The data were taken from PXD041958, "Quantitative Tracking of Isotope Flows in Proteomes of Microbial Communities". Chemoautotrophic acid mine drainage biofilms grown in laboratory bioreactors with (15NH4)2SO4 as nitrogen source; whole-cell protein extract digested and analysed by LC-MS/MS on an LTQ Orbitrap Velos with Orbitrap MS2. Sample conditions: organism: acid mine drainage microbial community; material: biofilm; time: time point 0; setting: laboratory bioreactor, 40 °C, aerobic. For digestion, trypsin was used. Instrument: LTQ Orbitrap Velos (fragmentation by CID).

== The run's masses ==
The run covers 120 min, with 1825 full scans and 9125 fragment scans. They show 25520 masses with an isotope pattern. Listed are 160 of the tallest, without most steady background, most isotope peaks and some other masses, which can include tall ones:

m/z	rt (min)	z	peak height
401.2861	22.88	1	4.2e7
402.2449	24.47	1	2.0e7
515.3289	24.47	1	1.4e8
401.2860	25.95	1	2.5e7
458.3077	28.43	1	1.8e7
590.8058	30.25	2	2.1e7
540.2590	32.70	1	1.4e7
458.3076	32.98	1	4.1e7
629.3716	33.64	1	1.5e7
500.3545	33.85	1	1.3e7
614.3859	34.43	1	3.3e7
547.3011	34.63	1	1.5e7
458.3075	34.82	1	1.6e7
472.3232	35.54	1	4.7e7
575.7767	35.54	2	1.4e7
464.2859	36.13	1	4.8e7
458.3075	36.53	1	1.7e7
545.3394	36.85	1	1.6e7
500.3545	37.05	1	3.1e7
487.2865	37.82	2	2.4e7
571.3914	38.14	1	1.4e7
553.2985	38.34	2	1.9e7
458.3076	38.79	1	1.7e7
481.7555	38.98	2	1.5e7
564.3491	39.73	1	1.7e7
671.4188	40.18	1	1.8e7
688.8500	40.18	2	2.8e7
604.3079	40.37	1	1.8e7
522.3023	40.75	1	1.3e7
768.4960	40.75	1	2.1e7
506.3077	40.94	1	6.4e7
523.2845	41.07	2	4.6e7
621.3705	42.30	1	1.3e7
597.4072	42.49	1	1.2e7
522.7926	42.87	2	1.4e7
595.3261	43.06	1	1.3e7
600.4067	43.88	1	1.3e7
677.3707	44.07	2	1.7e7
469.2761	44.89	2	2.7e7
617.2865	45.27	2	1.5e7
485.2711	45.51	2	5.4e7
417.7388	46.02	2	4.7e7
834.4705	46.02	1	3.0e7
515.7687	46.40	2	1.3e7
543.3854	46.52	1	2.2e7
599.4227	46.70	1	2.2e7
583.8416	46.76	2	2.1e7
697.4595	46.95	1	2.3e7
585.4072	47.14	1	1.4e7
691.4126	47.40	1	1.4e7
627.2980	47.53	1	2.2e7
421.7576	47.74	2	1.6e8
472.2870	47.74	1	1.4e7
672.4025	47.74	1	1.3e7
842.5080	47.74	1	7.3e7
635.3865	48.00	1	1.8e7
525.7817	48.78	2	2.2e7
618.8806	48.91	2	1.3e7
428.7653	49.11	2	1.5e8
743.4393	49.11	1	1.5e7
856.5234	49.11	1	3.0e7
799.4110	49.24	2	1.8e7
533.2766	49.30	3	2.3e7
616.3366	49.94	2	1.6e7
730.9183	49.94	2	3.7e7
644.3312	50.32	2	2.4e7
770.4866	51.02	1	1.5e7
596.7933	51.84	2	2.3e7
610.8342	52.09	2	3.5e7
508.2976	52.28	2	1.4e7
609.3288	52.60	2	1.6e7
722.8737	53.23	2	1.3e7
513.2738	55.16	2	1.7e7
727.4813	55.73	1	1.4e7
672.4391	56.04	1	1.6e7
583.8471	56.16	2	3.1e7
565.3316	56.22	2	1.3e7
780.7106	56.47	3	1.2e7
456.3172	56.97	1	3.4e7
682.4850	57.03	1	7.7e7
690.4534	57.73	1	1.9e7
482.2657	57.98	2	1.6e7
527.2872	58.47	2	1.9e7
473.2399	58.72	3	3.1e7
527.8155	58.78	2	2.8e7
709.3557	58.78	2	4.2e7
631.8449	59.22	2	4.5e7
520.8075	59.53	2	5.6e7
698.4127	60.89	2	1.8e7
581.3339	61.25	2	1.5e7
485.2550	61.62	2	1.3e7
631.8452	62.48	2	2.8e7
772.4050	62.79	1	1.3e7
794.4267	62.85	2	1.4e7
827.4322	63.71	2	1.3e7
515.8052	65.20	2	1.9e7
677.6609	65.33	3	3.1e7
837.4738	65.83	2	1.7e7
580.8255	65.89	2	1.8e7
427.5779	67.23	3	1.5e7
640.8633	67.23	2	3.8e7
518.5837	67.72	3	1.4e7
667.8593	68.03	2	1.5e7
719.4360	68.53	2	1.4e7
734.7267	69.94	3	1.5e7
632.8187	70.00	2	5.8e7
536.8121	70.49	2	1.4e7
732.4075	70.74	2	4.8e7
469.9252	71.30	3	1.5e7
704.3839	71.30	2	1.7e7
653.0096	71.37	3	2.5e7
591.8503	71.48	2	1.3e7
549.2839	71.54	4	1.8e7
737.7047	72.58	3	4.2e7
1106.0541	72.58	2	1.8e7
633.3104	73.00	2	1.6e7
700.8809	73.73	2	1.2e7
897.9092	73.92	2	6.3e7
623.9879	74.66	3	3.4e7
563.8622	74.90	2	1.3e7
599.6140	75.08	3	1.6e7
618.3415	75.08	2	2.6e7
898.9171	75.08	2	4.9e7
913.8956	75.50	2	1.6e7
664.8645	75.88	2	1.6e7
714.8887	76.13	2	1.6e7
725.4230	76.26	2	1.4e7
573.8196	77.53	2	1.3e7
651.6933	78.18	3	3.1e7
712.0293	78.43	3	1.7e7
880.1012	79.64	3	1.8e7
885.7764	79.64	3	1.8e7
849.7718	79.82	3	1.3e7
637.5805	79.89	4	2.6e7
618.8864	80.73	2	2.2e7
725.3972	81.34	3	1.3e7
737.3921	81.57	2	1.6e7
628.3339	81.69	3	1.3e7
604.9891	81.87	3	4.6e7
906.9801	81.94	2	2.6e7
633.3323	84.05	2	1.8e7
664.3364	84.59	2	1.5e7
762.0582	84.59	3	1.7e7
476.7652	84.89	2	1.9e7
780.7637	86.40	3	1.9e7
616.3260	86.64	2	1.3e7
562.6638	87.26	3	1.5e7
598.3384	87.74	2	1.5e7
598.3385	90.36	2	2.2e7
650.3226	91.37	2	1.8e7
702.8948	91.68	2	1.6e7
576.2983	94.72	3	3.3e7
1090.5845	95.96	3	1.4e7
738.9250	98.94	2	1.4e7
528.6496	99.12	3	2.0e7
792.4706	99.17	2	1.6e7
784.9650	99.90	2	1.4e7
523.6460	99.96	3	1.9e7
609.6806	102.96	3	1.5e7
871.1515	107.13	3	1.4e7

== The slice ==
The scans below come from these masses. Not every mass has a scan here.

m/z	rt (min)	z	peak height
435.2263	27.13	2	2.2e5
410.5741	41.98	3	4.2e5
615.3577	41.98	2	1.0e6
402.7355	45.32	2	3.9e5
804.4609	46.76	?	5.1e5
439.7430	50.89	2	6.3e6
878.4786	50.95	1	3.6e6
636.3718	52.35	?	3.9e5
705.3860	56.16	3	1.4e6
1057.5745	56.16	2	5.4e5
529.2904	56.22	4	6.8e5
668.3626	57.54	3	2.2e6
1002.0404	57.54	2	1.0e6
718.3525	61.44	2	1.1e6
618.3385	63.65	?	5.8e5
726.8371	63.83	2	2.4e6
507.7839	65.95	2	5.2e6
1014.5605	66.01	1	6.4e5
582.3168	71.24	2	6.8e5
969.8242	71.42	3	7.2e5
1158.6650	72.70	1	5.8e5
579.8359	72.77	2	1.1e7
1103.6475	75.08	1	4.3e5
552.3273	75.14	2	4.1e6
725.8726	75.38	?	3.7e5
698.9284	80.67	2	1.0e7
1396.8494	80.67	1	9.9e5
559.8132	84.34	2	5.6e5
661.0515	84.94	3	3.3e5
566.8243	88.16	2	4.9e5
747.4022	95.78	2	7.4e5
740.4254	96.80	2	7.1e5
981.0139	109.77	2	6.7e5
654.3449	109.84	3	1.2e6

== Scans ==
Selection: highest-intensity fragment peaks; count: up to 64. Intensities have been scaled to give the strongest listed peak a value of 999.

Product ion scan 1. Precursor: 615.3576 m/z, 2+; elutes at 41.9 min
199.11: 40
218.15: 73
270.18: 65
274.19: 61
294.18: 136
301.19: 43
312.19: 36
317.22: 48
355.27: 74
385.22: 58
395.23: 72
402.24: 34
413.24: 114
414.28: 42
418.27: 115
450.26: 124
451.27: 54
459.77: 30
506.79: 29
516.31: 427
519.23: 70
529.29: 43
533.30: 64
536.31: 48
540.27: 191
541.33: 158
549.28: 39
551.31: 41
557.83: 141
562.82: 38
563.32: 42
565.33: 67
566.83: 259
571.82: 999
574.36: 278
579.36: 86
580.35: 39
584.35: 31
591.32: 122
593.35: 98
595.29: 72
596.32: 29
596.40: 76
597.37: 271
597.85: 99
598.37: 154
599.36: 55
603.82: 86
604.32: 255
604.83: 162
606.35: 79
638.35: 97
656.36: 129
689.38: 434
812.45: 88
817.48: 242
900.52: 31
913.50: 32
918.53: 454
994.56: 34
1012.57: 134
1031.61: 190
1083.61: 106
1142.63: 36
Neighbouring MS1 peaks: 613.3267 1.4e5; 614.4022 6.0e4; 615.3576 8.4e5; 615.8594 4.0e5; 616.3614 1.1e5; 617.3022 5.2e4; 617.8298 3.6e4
Annotation:
| m/z | ion |
|---|---|
| 199.11 | b2+ |
| 218.15 | y2+ |
| 294.18 | b3-H2O+ |
| 312.19 | b3+ |
| 317.22 | y3+ |
| 395.23 | b4-H2O+ |
| 413.24 | b4+ |
| 418.27 | y4+ |
| 459.77 | y9++ |
| 516.31 | y10++ |
| 533.30 | b11-H2O++ |
| 541.33 | b5+ |
| 557.83 | y11-H2O++ |
| 566.83 | y11++ |
| 574.36 | y6+ |
| 606.35 | precursor-H2O++ |
| 638.35 | b6-H2O+ |
| 656.36 | b6+ |
| 689.38 | y7+ |
| 812.45 | b8+ |
| 817.48 | y8+ |
| 900.52 | y9-H2O+ |
| 913.50 | b9+ |
| 918.53 | y9+ |
| 994.56 | b10-H2O+ |
| 1012.57 | b10+ |
| 1031.61 | y10+ |
| 1083.61 | b11+ |
Top hit: PTITKDGVTVAK [99%]

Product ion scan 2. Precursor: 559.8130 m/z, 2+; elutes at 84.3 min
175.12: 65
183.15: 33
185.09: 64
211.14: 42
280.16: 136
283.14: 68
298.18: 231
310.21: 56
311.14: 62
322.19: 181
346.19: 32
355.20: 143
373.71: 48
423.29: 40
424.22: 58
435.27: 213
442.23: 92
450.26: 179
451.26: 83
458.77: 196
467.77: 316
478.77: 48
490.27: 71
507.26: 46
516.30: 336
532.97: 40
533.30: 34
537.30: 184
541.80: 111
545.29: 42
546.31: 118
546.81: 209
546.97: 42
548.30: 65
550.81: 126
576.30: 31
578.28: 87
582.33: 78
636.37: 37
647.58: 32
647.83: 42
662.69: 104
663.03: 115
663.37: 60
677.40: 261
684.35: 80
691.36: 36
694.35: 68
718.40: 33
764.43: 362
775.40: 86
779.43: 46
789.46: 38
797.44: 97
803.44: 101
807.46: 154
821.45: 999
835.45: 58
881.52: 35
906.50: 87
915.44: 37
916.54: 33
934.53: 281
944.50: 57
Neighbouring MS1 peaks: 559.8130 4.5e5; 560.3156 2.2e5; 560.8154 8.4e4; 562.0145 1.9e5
Annotation:
| m/z | ion |
|---|---|
| 175.12 | y1+ |
| 183.15 | PL-CO internal |
| 185.09 | b2+ |
| 211.14 | PL internal |
| 280.16 | b3-H2O+ |
| 298.18 | b3+ |
| 322.19 | y2+ |
| 355.20 | b4+ |
| 373.71 | y6-H2O++ |
| 424.22 | b5-H2O+ |
| 435.27 | y3+ |
| 442.23 | b5+ |
| 458.77 | y8-H2O++ |
| 467.77 | y8++ |
| 516.30 | y9++ |
| 537.30 | b6-H2O+ |
| 546.31 | y4-H2O+ |
| 550.81 | precursor-H2O++ |
| 677.40 | y5+ |
| 684.35 | b7+ |
| 764.43 | y6+ |
| 779.43 | b8-H2O+ |
| 797.44 | b8+ |
| 803.44 | y7-H2O+ |
| 821.45 | y7+ |
| 934.53 | y8+ |
| 944.50 | b9+ |
Top hit: SPLGSLELFR [99%]

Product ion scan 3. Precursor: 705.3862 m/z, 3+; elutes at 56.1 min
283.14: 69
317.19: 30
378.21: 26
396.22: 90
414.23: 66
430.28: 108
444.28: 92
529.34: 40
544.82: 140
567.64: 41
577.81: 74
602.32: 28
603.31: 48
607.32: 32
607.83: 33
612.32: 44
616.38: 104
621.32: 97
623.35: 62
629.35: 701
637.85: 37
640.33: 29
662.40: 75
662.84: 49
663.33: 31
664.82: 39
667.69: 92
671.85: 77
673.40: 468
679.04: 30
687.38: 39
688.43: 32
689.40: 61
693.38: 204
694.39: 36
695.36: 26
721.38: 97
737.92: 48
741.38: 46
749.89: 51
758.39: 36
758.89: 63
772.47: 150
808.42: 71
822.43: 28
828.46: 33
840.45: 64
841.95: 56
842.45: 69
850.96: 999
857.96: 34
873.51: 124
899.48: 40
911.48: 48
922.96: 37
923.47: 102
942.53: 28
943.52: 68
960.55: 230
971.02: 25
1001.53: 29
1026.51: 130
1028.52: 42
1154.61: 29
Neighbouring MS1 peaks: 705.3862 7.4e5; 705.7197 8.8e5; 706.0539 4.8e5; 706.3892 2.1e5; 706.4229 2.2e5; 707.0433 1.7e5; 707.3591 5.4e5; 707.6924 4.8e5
Annotation:
| m/z | ion |
|---|---|
| 317.19 | y3+ |
| 396.22 | b4-H2O+ |
| 414.23 | b4+ |
| 430.28 | y4+ |
| 529.34 | y5+ |
| 544.82 | y11++ |
| 577.81 | b11++ |
| 612.32 | b12-H2O++ |
| 616.38 | y6+ |
| 621.32 | b12++ |
| 629.35 | y13-NH3++ |
| 637.85 | y13++ |
| 640.33 | b6+ |
| 662.84 | b13-H2O++ |
| 663.33 | b13-NH3++ |
| 667.69 | y20+++ |
| 671.85 | b13++ |
| 673.40 | y7+ |
| 721.38 | b14++ |
| 737.92 | y15++ |
| 741.38 | b7+ |
| 749.89 | b15++ |
| 772.47 | y8+ |
| 822.43 | b8-H2O+ |
| 840.45 | b8+ |
| 841.95 | y17-H2O++ |
| 842.45 | y17-NH3++ |
| 850.96 | y17++ |
| 873.51 | y9+ |
| 899.48 | b18++ |
| 911.48 | b9+ |
| 942.53 | y10-H2O+ |
| 943.52 | y19++ |
| 960.55 | y10+ |
| 1026.51 | b10+ |
| 1154.61 | b11+ |
Top hit: IN(+0.98)GKPETVADKSTVGSVLAAR [98%]

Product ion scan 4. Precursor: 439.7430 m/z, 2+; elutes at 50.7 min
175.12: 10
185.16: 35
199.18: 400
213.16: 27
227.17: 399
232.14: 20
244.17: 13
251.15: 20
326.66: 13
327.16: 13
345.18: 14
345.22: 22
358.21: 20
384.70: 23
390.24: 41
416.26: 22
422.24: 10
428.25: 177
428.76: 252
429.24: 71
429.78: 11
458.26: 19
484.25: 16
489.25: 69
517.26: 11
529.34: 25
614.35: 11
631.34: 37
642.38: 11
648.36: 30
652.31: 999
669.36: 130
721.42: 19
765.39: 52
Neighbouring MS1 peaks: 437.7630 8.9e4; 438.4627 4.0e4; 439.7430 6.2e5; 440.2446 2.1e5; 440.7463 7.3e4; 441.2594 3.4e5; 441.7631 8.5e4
Annotation:
| m/z | ion |
|---|---|
| 199.18 | a2+ |
| 227.17 | b2+ |
| 244.17 | y2+ |
| 326.66 | y5++ |
| 358.21 | y3+ |
| 390.24 | b3+ |
| 489.25 | y4+ |
| 652.31 | y5+ |
| 765.39 | y6+ |
Top hit: ILYMNPK [98%]

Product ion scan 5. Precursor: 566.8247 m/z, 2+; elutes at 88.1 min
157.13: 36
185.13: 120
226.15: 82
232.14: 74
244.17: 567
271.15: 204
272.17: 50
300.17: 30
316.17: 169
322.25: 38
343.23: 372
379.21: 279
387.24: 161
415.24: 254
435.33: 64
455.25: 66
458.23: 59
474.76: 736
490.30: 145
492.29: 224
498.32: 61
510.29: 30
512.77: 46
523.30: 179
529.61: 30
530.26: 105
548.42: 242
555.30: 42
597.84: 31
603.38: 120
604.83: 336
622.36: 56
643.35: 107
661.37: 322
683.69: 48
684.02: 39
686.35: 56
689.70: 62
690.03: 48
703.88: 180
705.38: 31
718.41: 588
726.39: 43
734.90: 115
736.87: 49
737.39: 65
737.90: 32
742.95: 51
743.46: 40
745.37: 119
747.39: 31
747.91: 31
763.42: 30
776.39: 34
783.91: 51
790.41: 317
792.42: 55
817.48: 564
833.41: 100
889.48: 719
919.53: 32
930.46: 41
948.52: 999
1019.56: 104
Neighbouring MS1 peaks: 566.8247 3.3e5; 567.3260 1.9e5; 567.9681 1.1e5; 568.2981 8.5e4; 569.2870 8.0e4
Annotation:
| m/z | ion |
|---|---|
| 157.13 | a2+ |
| 185.13 | b2+ |
| 226.15 | y2-H2O+ |
| 244.17 | y2+ |
| 316.17 | b3+ |
| 343.23 | y3+ |
| 387.24 | a4+ |
| 415.24 | b4+ |
| 474.76 | y8++ |
| 490.30 | y4+ |
| 530.26 | b5+ |
| 603.38 | y5+ |
| 643.35 | b6+ |
| 718.41 | y6+ |
| 790.41 | b7+ |
| 817.48 | y7+ |
| 889.48 | b8+ |
| 948.52 | y8+ |
| 1019.56 | y9+ |
Top hit: IAMVDLFVPK [99%]

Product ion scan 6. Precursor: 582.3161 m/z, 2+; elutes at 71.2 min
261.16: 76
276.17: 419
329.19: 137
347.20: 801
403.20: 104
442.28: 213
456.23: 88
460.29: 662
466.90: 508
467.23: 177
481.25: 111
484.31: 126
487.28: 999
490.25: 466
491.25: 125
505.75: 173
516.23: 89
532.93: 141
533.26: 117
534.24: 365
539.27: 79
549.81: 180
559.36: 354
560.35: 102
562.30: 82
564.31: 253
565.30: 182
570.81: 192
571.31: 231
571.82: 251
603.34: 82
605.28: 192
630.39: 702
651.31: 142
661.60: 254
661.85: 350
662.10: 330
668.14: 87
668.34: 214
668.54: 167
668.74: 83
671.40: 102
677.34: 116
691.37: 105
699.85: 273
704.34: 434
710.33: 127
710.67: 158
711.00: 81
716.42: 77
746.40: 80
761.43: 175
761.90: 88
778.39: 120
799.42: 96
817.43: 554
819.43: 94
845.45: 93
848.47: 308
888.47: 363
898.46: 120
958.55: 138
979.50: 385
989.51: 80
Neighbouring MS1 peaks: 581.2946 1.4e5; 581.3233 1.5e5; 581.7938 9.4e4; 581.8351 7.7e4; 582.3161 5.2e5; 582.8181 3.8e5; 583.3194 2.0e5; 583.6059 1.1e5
Annotation:
| m/z | ion |
|---|---|
| 276.17 | y2+ |
| 329.19 | y3-H2O+ |
| 347.20 | y3+ |
| 403.20 | b4+ |
| 442.28 | y4-H2O+ |
| 460.29 | y4+ |
| 481.25 | y9-H2O++ |
| 490.25 | y9++ |
| 516.23 | b5-H2O+ |
| 534.24 | b5+ |
| 559.36 | y5+ |
| 605.28 | b6+ |
| 630.39 | y6+ |
| 704.34 | b7+ |
| 761.43 | y7+ |
| 799.42 | b8-H2O+ |
| 817.43 | b8+ |
| 848.47 | y8+ |
| 888.47 | b9+ |
| 979.50 | y9+ |
| 989.51 | b10+ |
Top hit: IAMSMAVLATR [99%]

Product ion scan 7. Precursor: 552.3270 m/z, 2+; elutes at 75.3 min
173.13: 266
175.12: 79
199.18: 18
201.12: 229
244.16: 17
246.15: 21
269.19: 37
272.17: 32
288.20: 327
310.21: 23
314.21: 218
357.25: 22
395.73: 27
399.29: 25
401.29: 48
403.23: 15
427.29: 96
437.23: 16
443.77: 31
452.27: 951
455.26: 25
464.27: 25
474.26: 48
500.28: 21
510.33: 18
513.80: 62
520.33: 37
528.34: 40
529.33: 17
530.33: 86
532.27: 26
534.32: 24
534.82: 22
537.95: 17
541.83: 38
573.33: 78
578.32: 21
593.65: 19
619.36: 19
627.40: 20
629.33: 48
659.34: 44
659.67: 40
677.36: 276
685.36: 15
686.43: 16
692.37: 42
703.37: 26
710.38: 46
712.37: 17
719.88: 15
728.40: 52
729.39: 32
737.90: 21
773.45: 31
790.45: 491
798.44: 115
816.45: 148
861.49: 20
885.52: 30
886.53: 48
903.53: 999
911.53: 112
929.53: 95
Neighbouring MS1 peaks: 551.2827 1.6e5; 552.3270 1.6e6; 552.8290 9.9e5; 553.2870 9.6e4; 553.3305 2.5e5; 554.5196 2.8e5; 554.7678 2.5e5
Annotation:
| m/z | ion |
|---|---|
| 173.13 | a2+ |
| 175.12 | y1+ |
| 201.12 | b2+ |
| 288.20 | y2+ |
| 314.21 | b3+ |
| 395.73 | y6++ |
| 399.29 | a4+ |
| 401.29 | y3+ |
| 427.29 | b4+ |
| 452.27 | y7++ |
| 510.33 | b5-CH4SO+ |
| 520.33 | precursor-CH4SO++ |
| 530.33 | y4+ |
| 677.36 | y5+ |
| 685.36 | b6-H2O+ |
| 703.37 | b6+ |
| 790.45 | y6+ |
| 798.44 | b7-H2O+ |
| 816.45 | b7+ |
| 885.52 | y7-H2O+ |
| 903.53 | y7+ |
| 911.53 | b8-H2O+ |
| 929.53 | b8+ |
Top hit: TVIIM(+15.99)ELIR [99%]

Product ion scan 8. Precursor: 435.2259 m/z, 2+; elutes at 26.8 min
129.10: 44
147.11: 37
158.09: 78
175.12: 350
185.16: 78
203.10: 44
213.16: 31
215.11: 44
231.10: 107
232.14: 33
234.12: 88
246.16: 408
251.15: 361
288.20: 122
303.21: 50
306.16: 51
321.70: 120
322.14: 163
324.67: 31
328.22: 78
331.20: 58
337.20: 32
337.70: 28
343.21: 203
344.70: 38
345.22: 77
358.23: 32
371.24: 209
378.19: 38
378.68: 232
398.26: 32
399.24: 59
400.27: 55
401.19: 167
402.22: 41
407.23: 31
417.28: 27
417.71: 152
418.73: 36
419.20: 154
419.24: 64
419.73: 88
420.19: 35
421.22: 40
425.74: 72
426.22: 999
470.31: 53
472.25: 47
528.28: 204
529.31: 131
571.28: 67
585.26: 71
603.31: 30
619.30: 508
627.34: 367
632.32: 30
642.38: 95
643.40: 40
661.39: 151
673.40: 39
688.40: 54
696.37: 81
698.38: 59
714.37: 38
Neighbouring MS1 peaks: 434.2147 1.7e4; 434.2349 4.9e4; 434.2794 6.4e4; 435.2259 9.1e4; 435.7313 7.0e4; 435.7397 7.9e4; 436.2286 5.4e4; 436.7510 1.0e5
Annotation:
| m/z | ion |
|---|---|
| 158.09 | y1-NH3+ |
| 175.12 | y1+ |
| 251.15 | b2+ |
| 378.68 | y6++ |
| 399.24 | y3-H2O+ |
| 426.22 | precursor-H2O++ |
| 619.30 | y5+ |
Top hit: IHSDIER [25%]; or something else [75%]

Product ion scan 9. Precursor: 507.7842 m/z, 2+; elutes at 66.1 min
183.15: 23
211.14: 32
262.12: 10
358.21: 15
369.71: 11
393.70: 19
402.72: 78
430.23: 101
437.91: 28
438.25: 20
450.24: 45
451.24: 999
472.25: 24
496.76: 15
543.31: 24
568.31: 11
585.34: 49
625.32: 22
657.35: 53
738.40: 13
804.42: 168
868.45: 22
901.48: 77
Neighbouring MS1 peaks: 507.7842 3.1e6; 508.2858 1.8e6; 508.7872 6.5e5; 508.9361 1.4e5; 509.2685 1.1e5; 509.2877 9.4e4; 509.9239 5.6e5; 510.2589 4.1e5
Annotation:
| m/z | ion |
|---|---|
| 183.15 | a2+ |
| 211.14 | b2+ |
| 262.12 | FN internal |
| 358.21 | b3+ |
| 402.72 | y7++ |
| 430.23 | y4+ |
| 451.24 | y8++ |
| 472.25 | b4+ |
| 543.31 | y5+ |
| 568.31 | b5-NH3+ |
| 585.34 | b5+ |
| 657.35 | y6+ |
| 804.42 | y7+ |
| 868.45 | b8+ |
| 901.48 | y8+ |
Top hit: IPFNIPGEK [99%]

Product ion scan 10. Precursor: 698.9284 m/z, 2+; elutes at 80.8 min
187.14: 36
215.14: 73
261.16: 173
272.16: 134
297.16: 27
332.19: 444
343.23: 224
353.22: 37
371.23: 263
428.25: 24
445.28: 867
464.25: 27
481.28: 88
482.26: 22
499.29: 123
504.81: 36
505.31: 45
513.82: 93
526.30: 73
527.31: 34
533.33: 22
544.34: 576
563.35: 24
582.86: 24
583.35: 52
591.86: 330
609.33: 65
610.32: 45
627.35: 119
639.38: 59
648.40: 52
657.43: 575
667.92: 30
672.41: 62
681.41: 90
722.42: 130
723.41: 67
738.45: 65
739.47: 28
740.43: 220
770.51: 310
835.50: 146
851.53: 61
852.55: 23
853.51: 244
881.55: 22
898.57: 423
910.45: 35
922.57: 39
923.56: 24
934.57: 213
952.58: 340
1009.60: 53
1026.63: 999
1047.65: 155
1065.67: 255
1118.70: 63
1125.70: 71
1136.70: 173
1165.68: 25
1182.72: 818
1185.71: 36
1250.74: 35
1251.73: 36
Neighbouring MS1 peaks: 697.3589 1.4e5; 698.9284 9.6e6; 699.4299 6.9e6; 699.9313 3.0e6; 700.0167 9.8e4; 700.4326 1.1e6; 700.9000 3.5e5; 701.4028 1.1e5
Annotation:
| m/z | ion |
|---|---|
| 187.14 | a2+ |
| 215.14 | b2+ |
| 261.16 | y2+ |
| 272.16 | b3+ |
| 332.19 | y3+ |
| 343.23 | a4+ |
| 353.22 | b4-H2O+ |
| 371.23 | b4+ |
| 428.25 | y4-NH3+ |
| 445.28 | y4+ |
| 481.28 | b5-H2O+ |
| 482.26 | b5-NH3+ |
| 499.29 | b5+ |
| 513.82 | y9++ |
| 527.31 | y5-NH3+ |
| 544.34 | y5+ |
| 563.35 | y10++ |
| 583.35 | y11-NH3++ |
| 591.86 | y11++ |
| 609.33 | b6-H2O+ |
| 610.32 | b6-NH3+ |
| 627.35 | b6+ |
| 648.40 | y12++ |
| 657.43 | y6+ |
| 722.42 | b7-H2O+ |
| 740.43 | b7+ |
| 770.51 | y7+ |
| 835.50 | b8-H2O+ |
| 853.51 | b8+ |
| 881.55 | y8-NH3+ |
| 898.57 | y8+ |
| 934.57 | b9-H2O+ |
| 952.58 | b9+ |
| 1009.60 | y9-NH3+ |
| 1026.63 | y9+ |
| 1047.65 | b10-H2O+ |
| 1065.67 | b10+ |
| 1118.70 | b11-H2O+ |
| 1125.70 | y10+ |
| 1136.70 | b11+ |
| 1165.68 | y11-NH3+ |
| 1182.72 | y11+ |
| 1250.74 | b12+ |
Top hit: TLGVQQIIVLANK [99%]

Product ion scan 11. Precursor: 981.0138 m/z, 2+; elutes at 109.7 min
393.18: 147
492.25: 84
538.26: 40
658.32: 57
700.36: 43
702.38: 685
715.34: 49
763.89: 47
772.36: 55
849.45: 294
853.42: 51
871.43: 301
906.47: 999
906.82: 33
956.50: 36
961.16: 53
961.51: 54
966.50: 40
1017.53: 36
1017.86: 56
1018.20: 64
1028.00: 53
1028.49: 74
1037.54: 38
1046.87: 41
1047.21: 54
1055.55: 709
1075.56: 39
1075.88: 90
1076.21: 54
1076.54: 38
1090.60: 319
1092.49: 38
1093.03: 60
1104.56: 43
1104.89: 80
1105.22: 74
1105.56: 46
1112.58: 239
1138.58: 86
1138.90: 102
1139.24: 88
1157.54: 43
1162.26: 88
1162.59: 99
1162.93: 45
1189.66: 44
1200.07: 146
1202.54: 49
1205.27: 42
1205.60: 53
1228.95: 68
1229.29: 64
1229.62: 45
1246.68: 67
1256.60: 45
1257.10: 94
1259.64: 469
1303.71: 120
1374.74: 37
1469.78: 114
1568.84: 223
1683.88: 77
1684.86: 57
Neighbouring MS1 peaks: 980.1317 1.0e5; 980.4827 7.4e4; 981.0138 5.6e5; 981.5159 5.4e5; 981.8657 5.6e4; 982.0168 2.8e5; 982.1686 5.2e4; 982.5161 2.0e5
Annotation:
| m/z | ion |
|---|---|
| 393.18 | y3+ |
| 492.25 | y4+ |
| 658.32 | b7+ |
| 702.38 | y6+ |
| 715.34 | b8+ |
| 772.36 | b9+ |
| 849.45 | y7+ |
| 853.42 | b10-H2O+ |
| 871.43 | b10+ |
| 906.47 | y8+ |
| 966.50 | b11-H2O+ |
| 1037.54 | b12-H2O+ |
| 1055.55 | b12+ |
| 1090.60 | y10+ |
| 1112.58 | b13+ |
| 1189.66 | y11+ |
| 1246.68 | y12+ |
| 1259.64 | b14+ |
| 1303.71 | y13+ |
| 1374.74 | y14+ |
| 1469.78 | b16+ |
| 1568.84 | b17+ |
| 1683.88 | b18+ |
Top hit: GVVEAMAGGVLAGFPIVDMK [99%]

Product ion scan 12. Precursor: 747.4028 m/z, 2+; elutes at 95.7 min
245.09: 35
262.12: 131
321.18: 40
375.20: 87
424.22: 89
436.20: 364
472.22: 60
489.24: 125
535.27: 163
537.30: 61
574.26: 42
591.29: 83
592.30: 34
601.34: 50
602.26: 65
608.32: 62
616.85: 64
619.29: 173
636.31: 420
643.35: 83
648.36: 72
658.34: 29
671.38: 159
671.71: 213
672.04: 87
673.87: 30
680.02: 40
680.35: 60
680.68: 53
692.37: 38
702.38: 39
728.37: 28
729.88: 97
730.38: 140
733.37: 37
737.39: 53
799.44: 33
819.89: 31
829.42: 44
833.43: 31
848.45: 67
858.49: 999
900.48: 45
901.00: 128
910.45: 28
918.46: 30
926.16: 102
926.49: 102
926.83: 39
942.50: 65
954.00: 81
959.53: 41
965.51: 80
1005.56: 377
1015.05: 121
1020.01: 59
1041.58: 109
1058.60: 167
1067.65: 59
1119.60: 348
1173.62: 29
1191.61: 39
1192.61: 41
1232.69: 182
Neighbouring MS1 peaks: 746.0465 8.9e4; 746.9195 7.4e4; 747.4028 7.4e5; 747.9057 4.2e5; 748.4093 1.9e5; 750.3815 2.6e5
Annotation:
| m/z | ion |
|---|---|
| 245.09 | b2-NH3+ |
| 262.12 | b2+ |
| 321.18 | y3+ |
| 375.20 | b3+ |
| 436.20 | y4+ |
| 472.22 | b4-NH3+ |
| 489.24 | b4+ |
| 535.27 | y5+ |
| 616.85 | y11++ |
| 619.29 | b5-NH3+ |
| 636.31 | b5+ |
| 648.36 | y6+ |
| 673.87 | y12++ |
| 733.37 | b6+ |
| 829.42 | b7-NH3+ |
| 858.49 | y8+ |
| 942.50 | b8-NH3+ |
| 959.53 | b8+ |
| 1005.56 | y9+ |
| 1041.58 | b9-NH3+ |
| 1058.60 | b9+ |
| 1119.60 | y10+ |
| 1173.62 | b10+ |
| 1232.69 | y11+ |
Top hit: FNLNFPLLVDSSK [99%]

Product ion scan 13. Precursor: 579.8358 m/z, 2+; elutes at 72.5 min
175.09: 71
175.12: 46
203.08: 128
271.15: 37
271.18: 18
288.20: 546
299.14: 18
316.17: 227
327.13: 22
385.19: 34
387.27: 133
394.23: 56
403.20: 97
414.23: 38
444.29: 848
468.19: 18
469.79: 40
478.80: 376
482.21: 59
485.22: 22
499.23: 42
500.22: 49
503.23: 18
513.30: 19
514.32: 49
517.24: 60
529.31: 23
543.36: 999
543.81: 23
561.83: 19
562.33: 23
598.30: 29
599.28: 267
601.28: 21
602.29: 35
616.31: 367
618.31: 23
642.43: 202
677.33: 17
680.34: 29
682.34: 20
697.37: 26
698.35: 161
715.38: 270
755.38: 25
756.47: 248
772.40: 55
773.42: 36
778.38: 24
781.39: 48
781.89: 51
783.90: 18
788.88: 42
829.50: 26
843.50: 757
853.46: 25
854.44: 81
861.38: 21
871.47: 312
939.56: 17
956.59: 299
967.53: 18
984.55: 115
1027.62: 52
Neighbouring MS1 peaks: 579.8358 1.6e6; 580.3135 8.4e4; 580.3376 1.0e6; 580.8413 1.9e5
Annotation:
| m/z | ion |
|---|---|
| 175.09 | a2+ |
| 175.12 | y1+ |
| 203.08 | b2+ |
| 271.18 | y2-NH3+ |
| 288.20 | y2+ |
| 316.17 | b3+ |
| 385.19 | b4-H2O+ |
| 387.27 | y3+ |
| 403.20 | b4+ |
| 414.23 | ISNV internal |
| 444.29 | y4+ |
| 469.79 | y9-H2O++ |
| 478.80 | y9++ |
| 499.23 | b5-H2O+ |
| 500.22 | b5-NH3+ |
| 514.32 | y10++ |
| 517.24 | b5+ |
| 543.36 | y5+ |
| 598.30 | b6-H2O+ |
| 599.28 | b6-NH3+ |
| 616.31 | b6+ |
| 642.43 | y6+ |
| 697.37 | b7-H2O+ |
| 698.35 | b7-NH3+ |
| 715.38 | b7+ |
| 755.38 | b8-NH3+ |
| 756.47 | y7+ |
| 772.40 | b8+ |
| 843.50 | y8+ |
| 853.46 | b9-H2O+ |
| 854.44 | b9-NH3+ |
| 871.47 | b9+ |
| 939.56 | y9-NH3+ |
| 956.59 | y9+ |
| 967.53 | b10-NH3+ |
| 984.55 | b10+ |
| 1027.62 | y10+ |
Top hit: MAISNVVGVIR [99%]

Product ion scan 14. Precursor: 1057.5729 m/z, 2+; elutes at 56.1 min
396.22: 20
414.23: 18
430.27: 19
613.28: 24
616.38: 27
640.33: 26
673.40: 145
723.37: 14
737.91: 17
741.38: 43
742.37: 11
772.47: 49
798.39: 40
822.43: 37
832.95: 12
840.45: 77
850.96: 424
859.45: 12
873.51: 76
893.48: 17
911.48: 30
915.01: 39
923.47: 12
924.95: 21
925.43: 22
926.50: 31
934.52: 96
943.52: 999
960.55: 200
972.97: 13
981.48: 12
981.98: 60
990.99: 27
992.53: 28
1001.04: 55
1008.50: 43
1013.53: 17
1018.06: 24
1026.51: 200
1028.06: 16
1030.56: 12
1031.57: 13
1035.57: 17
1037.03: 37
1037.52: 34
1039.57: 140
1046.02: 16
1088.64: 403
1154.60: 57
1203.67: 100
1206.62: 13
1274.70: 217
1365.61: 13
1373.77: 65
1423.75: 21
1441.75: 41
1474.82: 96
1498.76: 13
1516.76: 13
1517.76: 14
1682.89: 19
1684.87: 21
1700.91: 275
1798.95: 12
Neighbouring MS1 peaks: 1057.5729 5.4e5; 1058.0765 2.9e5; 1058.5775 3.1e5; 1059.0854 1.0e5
Same neutral mass as scan 3, at another charge and at about the same time. Recurring here: that scan's y6+, y7+, y8+, y9+, y10+, y15++, y17++ and y19++.
Annotation:
| m/z | ion |
|---|---|
| 396.22 | b4-H2O+ |
| 414.23 | b4+ |
| 430.27 | y4+ |
| 613.28 | PETVAD internal |
| 616.38 | y6+ |
| 640.33 | b6+ |
| 673.40 | y7+ |
| 723.37 | b7-H2O+ |
| 737.91 | y15++ |
| 741.38 | b7+ |
| 772.47 | y8+ |
| 822.43 | b8-H2O+ |
| 840.45 | b8+ |
| 850.96 | y17++ |
| 873.51 | y9+ |
| 911.48 | b9+ |
| 915.01 | y18++ |
| 934.52 | y19-H2O++ |
| 943.52 | y19++ |
| 960.55 | y10+ |
| 992.53 | y20-NH3++ |
| 1001.04 | y20++ |
| 1008.50 | b10-H2O+ |
| 1026.51 | b10+ |
| 1088.64 | y11+ |
| 1154.60 | b11+ |
| 1203.67 | y12+ |
| 1274.70 | y13+ |
| 1373.77 | y14+ |
| 1423.75 | b14-H2O+ |
| 1441.75 | b14+ |
| 1474.82 | y15+ |
| 1498.76 | b15+ |
| 1684.87 | b17+ |
| 1700.91 | y17+ |
Top hit: IN(+0.98)GKPETVADKSTVGSVLAAR [99%]

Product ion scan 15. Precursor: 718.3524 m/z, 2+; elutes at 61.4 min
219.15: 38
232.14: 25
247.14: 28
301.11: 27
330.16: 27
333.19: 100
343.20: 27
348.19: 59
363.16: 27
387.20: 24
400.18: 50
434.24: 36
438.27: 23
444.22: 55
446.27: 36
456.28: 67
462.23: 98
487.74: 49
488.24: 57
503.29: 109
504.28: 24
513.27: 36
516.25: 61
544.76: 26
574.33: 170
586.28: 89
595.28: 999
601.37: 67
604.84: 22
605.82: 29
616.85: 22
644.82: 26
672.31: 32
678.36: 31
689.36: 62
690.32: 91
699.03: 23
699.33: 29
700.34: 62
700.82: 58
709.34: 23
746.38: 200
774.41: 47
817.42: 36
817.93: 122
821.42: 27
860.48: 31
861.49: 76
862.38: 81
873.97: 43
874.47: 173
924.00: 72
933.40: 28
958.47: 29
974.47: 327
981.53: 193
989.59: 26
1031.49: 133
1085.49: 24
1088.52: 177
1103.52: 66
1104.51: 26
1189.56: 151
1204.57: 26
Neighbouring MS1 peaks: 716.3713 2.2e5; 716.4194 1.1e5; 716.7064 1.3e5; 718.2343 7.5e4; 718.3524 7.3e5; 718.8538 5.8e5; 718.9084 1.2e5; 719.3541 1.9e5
Annotation:
| m/z | ion |
|---|---|
| 219.15 | a2+ |
| 232.14 | y2+ |
| 247.14 | b2+ |
| 301.11 | GDAG internal |
| 333.19 | y3+ |
| 343.20 | AGLT internal |
| 348.19 | b3+ |
| 387.20 | b4-H2O+ |
| 434.24 | a5+ |
| 444.22 | b5-H2O+ |
| 446.27 | y4+ |
| 462.23 | b5+ |
| 487.74 | y10++ |
| 488.24 | y10++ 13C |
| 503.29 | y5+ |
| 516.25 | y11++ |
| 544.76 | y12++ |
| 574.33 | y6+ |
| 586.28 | y13-H2O++ |
| 595.28 | y13++ |
| 644.82 | y14++ |
| 672.31 | b7-H2O+ |
| 689.36 | y7+ |
| 690.32 | b7+ |
| 709.34 | precursor-H2O++ |
| 746.38 | y8+ |
| 862.38 | b9+ |
| 933.40 | b10+ |
| 974.47 | y10+ |
| 1031.49 | y11+ |
| 1088.52 | y12+ |
| 1103.52 | b12+ |
| 1189.56 | y13+ |
| 1204.57 | b13+ |
Top hit: FVTGGPMGDAGLTGR [99%]

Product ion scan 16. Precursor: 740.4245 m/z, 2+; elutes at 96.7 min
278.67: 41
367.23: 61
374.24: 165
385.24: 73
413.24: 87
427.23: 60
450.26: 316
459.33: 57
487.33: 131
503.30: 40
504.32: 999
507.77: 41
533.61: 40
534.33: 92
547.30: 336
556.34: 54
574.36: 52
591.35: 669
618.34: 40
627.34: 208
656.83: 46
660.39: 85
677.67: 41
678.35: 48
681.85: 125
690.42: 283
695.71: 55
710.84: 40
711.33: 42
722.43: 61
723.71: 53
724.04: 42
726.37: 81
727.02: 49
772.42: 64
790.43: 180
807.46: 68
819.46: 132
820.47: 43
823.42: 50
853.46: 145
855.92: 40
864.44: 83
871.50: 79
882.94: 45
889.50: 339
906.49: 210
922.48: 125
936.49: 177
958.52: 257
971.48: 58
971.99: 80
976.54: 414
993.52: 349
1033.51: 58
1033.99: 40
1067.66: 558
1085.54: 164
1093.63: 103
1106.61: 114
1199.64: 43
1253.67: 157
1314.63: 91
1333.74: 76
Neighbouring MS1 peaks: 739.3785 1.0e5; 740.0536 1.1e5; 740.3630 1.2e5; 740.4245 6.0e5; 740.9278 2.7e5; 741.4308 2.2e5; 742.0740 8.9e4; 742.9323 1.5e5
Annotation:
| m/z | ion |
|---|---|
| 374.24 | b3+ |
| 459.33 | a4+ |
| 487.33 | b4+ |
| 504.32 | y4+ |
| 574.36 | b5+ |
| 591.35 | y5+ |
| 618.34 | y11-H2O++ |
| 627.34 | y11++ |
| 690.42 | y6+ |
| 772.42 | b7-H2O+ |
| 790.43 | b7+ |
| 819.46 | y7+ |
| 871.50 | b8-H2O+ |
| 889.50 | b8+ |
| 906.49 | y8+ |
| 958.52 | b9-H2O+ |
| 976.54 | b9+ |
| 993.52 | y9+ |
| 1106.61 | y10+ |
| 1253.67 | y11+ |
| 1333.74 | b12+ |
Top hit: ILFLSSEVSPFLK [99%]

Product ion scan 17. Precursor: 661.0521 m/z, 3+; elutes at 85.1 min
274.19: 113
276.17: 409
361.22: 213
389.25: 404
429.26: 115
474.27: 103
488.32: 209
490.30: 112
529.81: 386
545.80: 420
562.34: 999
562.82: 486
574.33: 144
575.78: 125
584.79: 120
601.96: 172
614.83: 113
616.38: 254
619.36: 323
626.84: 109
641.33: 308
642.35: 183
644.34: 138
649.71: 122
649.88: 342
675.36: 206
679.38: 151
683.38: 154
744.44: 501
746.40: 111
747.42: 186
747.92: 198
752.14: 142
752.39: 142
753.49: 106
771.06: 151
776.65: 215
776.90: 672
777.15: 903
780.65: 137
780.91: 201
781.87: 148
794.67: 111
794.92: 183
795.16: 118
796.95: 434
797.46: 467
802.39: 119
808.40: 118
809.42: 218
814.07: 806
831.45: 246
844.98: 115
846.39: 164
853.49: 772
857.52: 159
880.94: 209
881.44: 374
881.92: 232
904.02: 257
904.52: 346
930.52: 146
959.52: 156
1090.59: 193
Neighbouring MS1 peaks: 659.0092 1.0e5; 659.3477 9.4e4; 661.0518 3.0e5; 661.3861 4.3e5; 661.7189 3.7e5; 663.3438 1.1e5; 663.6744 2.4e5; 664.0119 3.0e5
Annotation:
| m/z | ion |
|---|---|
| 429.26 | y7++ |
| 488.32 | y4+ |
| 562.82 | b10++ |
| 616.38 | y5+ |
| 619.36 | b11++ |
| 683.38 | b12++ |
| 744.44 | y6+ |
| 747.42 | b13++ |
| 747.92 | b13++ 13C |
| 857.52 | y7+ |
| 904.02 | b16++ |
| 904.52 | b16++ 13C |
Top hit: LLRDLQ(+0.98)PSSLLQQSILR [40%]; or something else [60%]

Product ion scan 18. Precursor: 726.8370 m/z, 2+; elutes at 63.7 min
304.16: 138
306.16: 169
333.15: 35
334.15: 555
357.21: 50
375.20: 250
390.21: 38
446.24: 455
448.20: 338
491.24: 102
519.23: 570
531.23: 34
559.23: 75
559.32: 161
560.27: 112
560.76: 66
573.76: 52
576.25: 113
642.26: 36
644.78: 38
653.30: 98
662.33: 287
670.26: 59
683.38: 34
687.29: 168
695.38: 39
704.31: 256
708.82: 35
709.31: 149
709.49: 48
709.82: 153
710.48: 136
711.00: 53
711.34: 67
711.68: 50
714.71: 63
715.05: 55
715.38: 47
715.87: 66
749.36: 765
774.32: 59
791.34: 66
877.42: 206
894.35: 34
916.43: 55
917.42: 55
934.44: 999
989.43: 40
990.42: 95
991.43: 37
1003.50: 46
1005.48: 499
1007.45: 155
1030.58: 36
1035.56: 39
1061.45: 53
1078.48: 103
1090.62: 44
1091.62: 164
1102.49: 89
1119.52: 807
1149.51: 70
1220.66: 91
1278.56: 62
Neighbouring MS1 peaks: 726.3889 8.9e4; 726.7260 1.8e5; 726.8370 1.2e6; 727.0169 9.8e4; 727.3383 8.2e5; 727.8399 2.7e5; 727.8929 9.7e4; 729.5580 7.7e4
Annotation:
| m/z | ion |
|---|---|
| 304.16 | y2+ |
| 306.16 | a2+ |
| 334.15 | b2+ |
| 375.20 | y3+ |
| 446.24 | y4+ |
| 448.20 | b3+ |
| 491.24 | a4+ |
| 519.23 | b4+ |
| 559.23 | b5-NH3+ |
| 559.32 | y5+ |
| 576.25 | b5+ |
| 644.78 | y12-NH3++ |
| 653.30 | y12++ |
| 662.33 | y6+ |
| 687.29 | b6-NH3+ |
| 704.31 | b6+ |
| 749.36 | y7+ |
| 774.32 | b7-NH3+ |
| 791.34 | b7+ |
| 877.42 | y8+ |
| 894.35 | b8+ |
| 916.43 | y9-H2O+ |
| 917.42 | y9-NH3+ |
| 934.44 | y9+ |
| 989.43 | b9-H2O+ |
| 990.42 | b9-NH3+ |
| 1005.48 | y10+ |
| 1061.45 | b10-NH3+ |
| 1078.48 | b10+ |
| 1102.49 | y11-NH3+ |
| 1119.52 | y11+ |
| 1149.51 | b11+ |
| 1278.56 | b12+ |
Top hit: FWNAGQSCIAAER [99%]

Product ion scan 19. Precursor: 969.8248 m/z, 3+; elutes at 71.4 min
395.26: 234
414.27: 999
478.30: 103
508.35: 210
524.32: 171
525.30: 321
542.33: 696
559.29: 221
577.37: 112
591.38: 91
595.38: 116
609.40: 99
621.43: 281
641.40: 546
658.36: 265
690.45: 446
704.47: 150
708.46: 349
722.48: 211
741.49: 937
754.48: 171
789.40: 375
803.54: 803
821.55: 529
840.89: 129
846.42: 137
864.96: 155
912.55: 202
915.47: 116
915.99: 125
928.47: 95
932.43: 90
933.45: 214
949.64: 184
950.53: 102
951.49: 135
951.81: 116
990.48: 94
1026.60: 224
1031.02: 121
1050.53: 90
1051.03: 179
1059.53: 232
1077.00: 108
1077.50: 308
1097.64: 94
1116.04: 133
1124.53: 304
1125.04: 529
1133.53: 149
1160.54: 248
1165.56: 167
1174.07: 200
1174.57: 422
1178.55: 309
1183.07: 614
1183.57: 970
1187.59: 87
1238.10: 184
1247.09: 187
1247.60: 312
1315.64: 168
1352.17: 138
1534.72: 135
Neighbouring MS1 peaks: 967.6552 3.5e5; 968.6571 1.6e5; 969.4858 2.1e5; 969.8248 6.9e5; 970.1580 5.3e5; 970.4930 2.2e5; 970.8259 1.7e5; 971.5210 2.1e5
Annotation: nothing assigned
Top hit: unknown

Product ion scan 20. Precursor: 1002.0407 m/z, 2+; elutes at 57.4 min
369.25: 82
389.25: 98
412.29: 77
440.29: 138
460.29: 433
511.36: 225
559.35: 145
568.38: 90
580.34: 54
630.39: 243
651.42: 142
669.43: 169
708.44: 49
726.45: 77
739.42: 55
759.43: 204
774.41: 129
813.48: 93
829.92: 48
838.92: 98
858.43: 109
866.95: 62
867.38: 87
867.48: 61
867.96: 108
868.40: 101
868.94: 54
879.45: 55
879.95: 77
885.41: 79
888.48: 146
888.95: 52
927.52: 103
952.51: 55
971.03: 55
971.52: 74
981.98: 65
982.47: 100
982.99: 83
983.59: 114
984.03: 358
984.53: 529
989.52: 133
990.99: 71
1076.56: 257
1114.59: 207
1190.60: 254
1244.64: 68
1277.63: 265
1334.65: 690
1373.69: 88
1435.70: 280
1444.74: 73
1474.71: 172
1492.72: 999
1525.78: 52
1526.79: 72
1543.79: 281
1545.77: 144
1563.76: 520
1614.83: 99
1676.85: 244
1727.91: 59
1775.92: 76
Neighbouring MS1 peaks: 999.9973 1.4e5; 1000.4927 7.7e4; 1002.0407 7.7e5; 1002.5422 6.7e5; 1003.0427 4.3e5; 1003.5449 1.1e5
Annotation:
| m/z | ion |
|---|---|
| 389.25 | y3+ |
| 412.29 | KVLA internal |
| 460.29 | y4+ |
| 511.36 | b5+ |
| 559.35 | y5+ |
| 568.38 | b6+ |
| 630.39 | y6+ |
| 651.42 | b7-H2O+ |
| 669.43 | b7+ |
| 708.44 | b8-H2O+ |
| 726.45 | b8+ |
| 759.43 | y7+ |
| 813.48 | b9+ |
| 829.92 | y17-H2O++ |
| 838.92 | y17++ |
| 879.45 | y18-H2O++ |
| 879.95 | y18-NH3++ |
| 888.48 | y8+ |
| 927.52 | b10+ |
| 952.51 | y19++ |
| 971.52 | y9-H2O+ |
| 989.52 | y9+ |
| 1076.56 | y10+ |
| 1190.60 | y11+ |
| 1244.64 | b13+ |
| 1277.63 | y12+ |
| 1334.65 | y13+ |
| 1373.69 | b14+ |
| 1435.70 | y14+ |
| 1444.74 | b15+ |
| 1474.71 | y15-H2O+ |
| 1492.72 | y15+ |
| 1525.78 | b16-H2O+ |
| 1526.79 | b16-H2O+ 13C |
| 1543.79 | b16+ |
| 1563.76 | y16+ |
| 1614.83 | b17+ |
| 1676.85 | y17+ |
| 1727.91 | b18+ |
| 1775.92 | y18+ |
Top hit: VKVLAGTGSNSTEEAVALTR [99%]

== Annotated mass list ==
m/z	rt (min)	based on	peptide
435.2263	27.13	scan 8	IHSDIER (only a guess)
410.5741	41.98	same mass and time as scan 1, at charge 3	PTITKDGVTVAK
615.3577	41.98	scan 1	PTITKDGVTVAK
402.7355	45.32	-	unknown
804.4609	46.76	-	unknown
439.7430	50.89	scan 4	ILYMNPK
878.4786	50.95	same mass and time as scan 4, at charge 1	ILYMNPK
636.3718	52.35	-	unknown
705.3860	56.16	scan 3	IN(+0.98)GKPETVADKSTVGSVLAAR
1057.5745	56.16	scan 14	IN(+0.98)GKPETVADKSTVGSVLAAR
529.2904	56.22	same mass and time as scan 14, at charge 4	IN(+0.98)GKPETVADKSTVGSVLAAR
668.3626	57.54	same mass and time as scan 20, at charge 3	VKVLAGTGSNSTEEAVALTR
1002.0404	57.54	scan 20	VKVLAGTGSNSTEEAVALTR
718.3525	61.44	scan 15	FVTGGPMGDAGLTGR
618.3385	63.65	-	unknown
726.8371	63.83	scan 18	FWNAGQSCIAAER
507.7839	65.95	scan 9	IPFNIPGEK
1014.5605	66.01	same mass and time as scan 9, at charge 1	IPFNIPGEK
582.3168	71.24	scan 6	IAMSMAVLATR
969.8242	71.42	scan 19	unknown
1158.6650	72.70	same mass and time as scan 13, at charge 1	MAISNVVGVIR
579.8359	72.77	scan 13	MAISNVVGVIR
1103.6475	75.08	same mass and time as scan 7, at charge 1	TVIIM(+15.99)ELIR
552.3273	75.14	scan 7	TVIIM(+15.99)ELIR
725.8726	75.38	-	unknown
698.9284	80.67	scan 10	TLGVQQIIVLANK
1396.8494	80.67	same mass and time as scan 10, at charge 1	TLGVQQIIVLANK
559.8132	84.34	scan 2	SPLGSLELFR
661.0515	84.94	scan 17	LLRDLQ(+0.98)PSSLLQQSILR (only a guess)
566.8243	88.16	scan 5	IAMVDLFVPK
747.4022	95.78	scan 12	FNLNFPLLVDSSK
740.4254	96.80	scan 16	ILFLSSEVSPFLK
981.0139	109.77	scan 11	GVVEAMAGGVLAGFPIVDMK
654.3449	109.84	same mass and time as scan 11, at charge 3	GVVEAMAGGVLAGFPIVDMK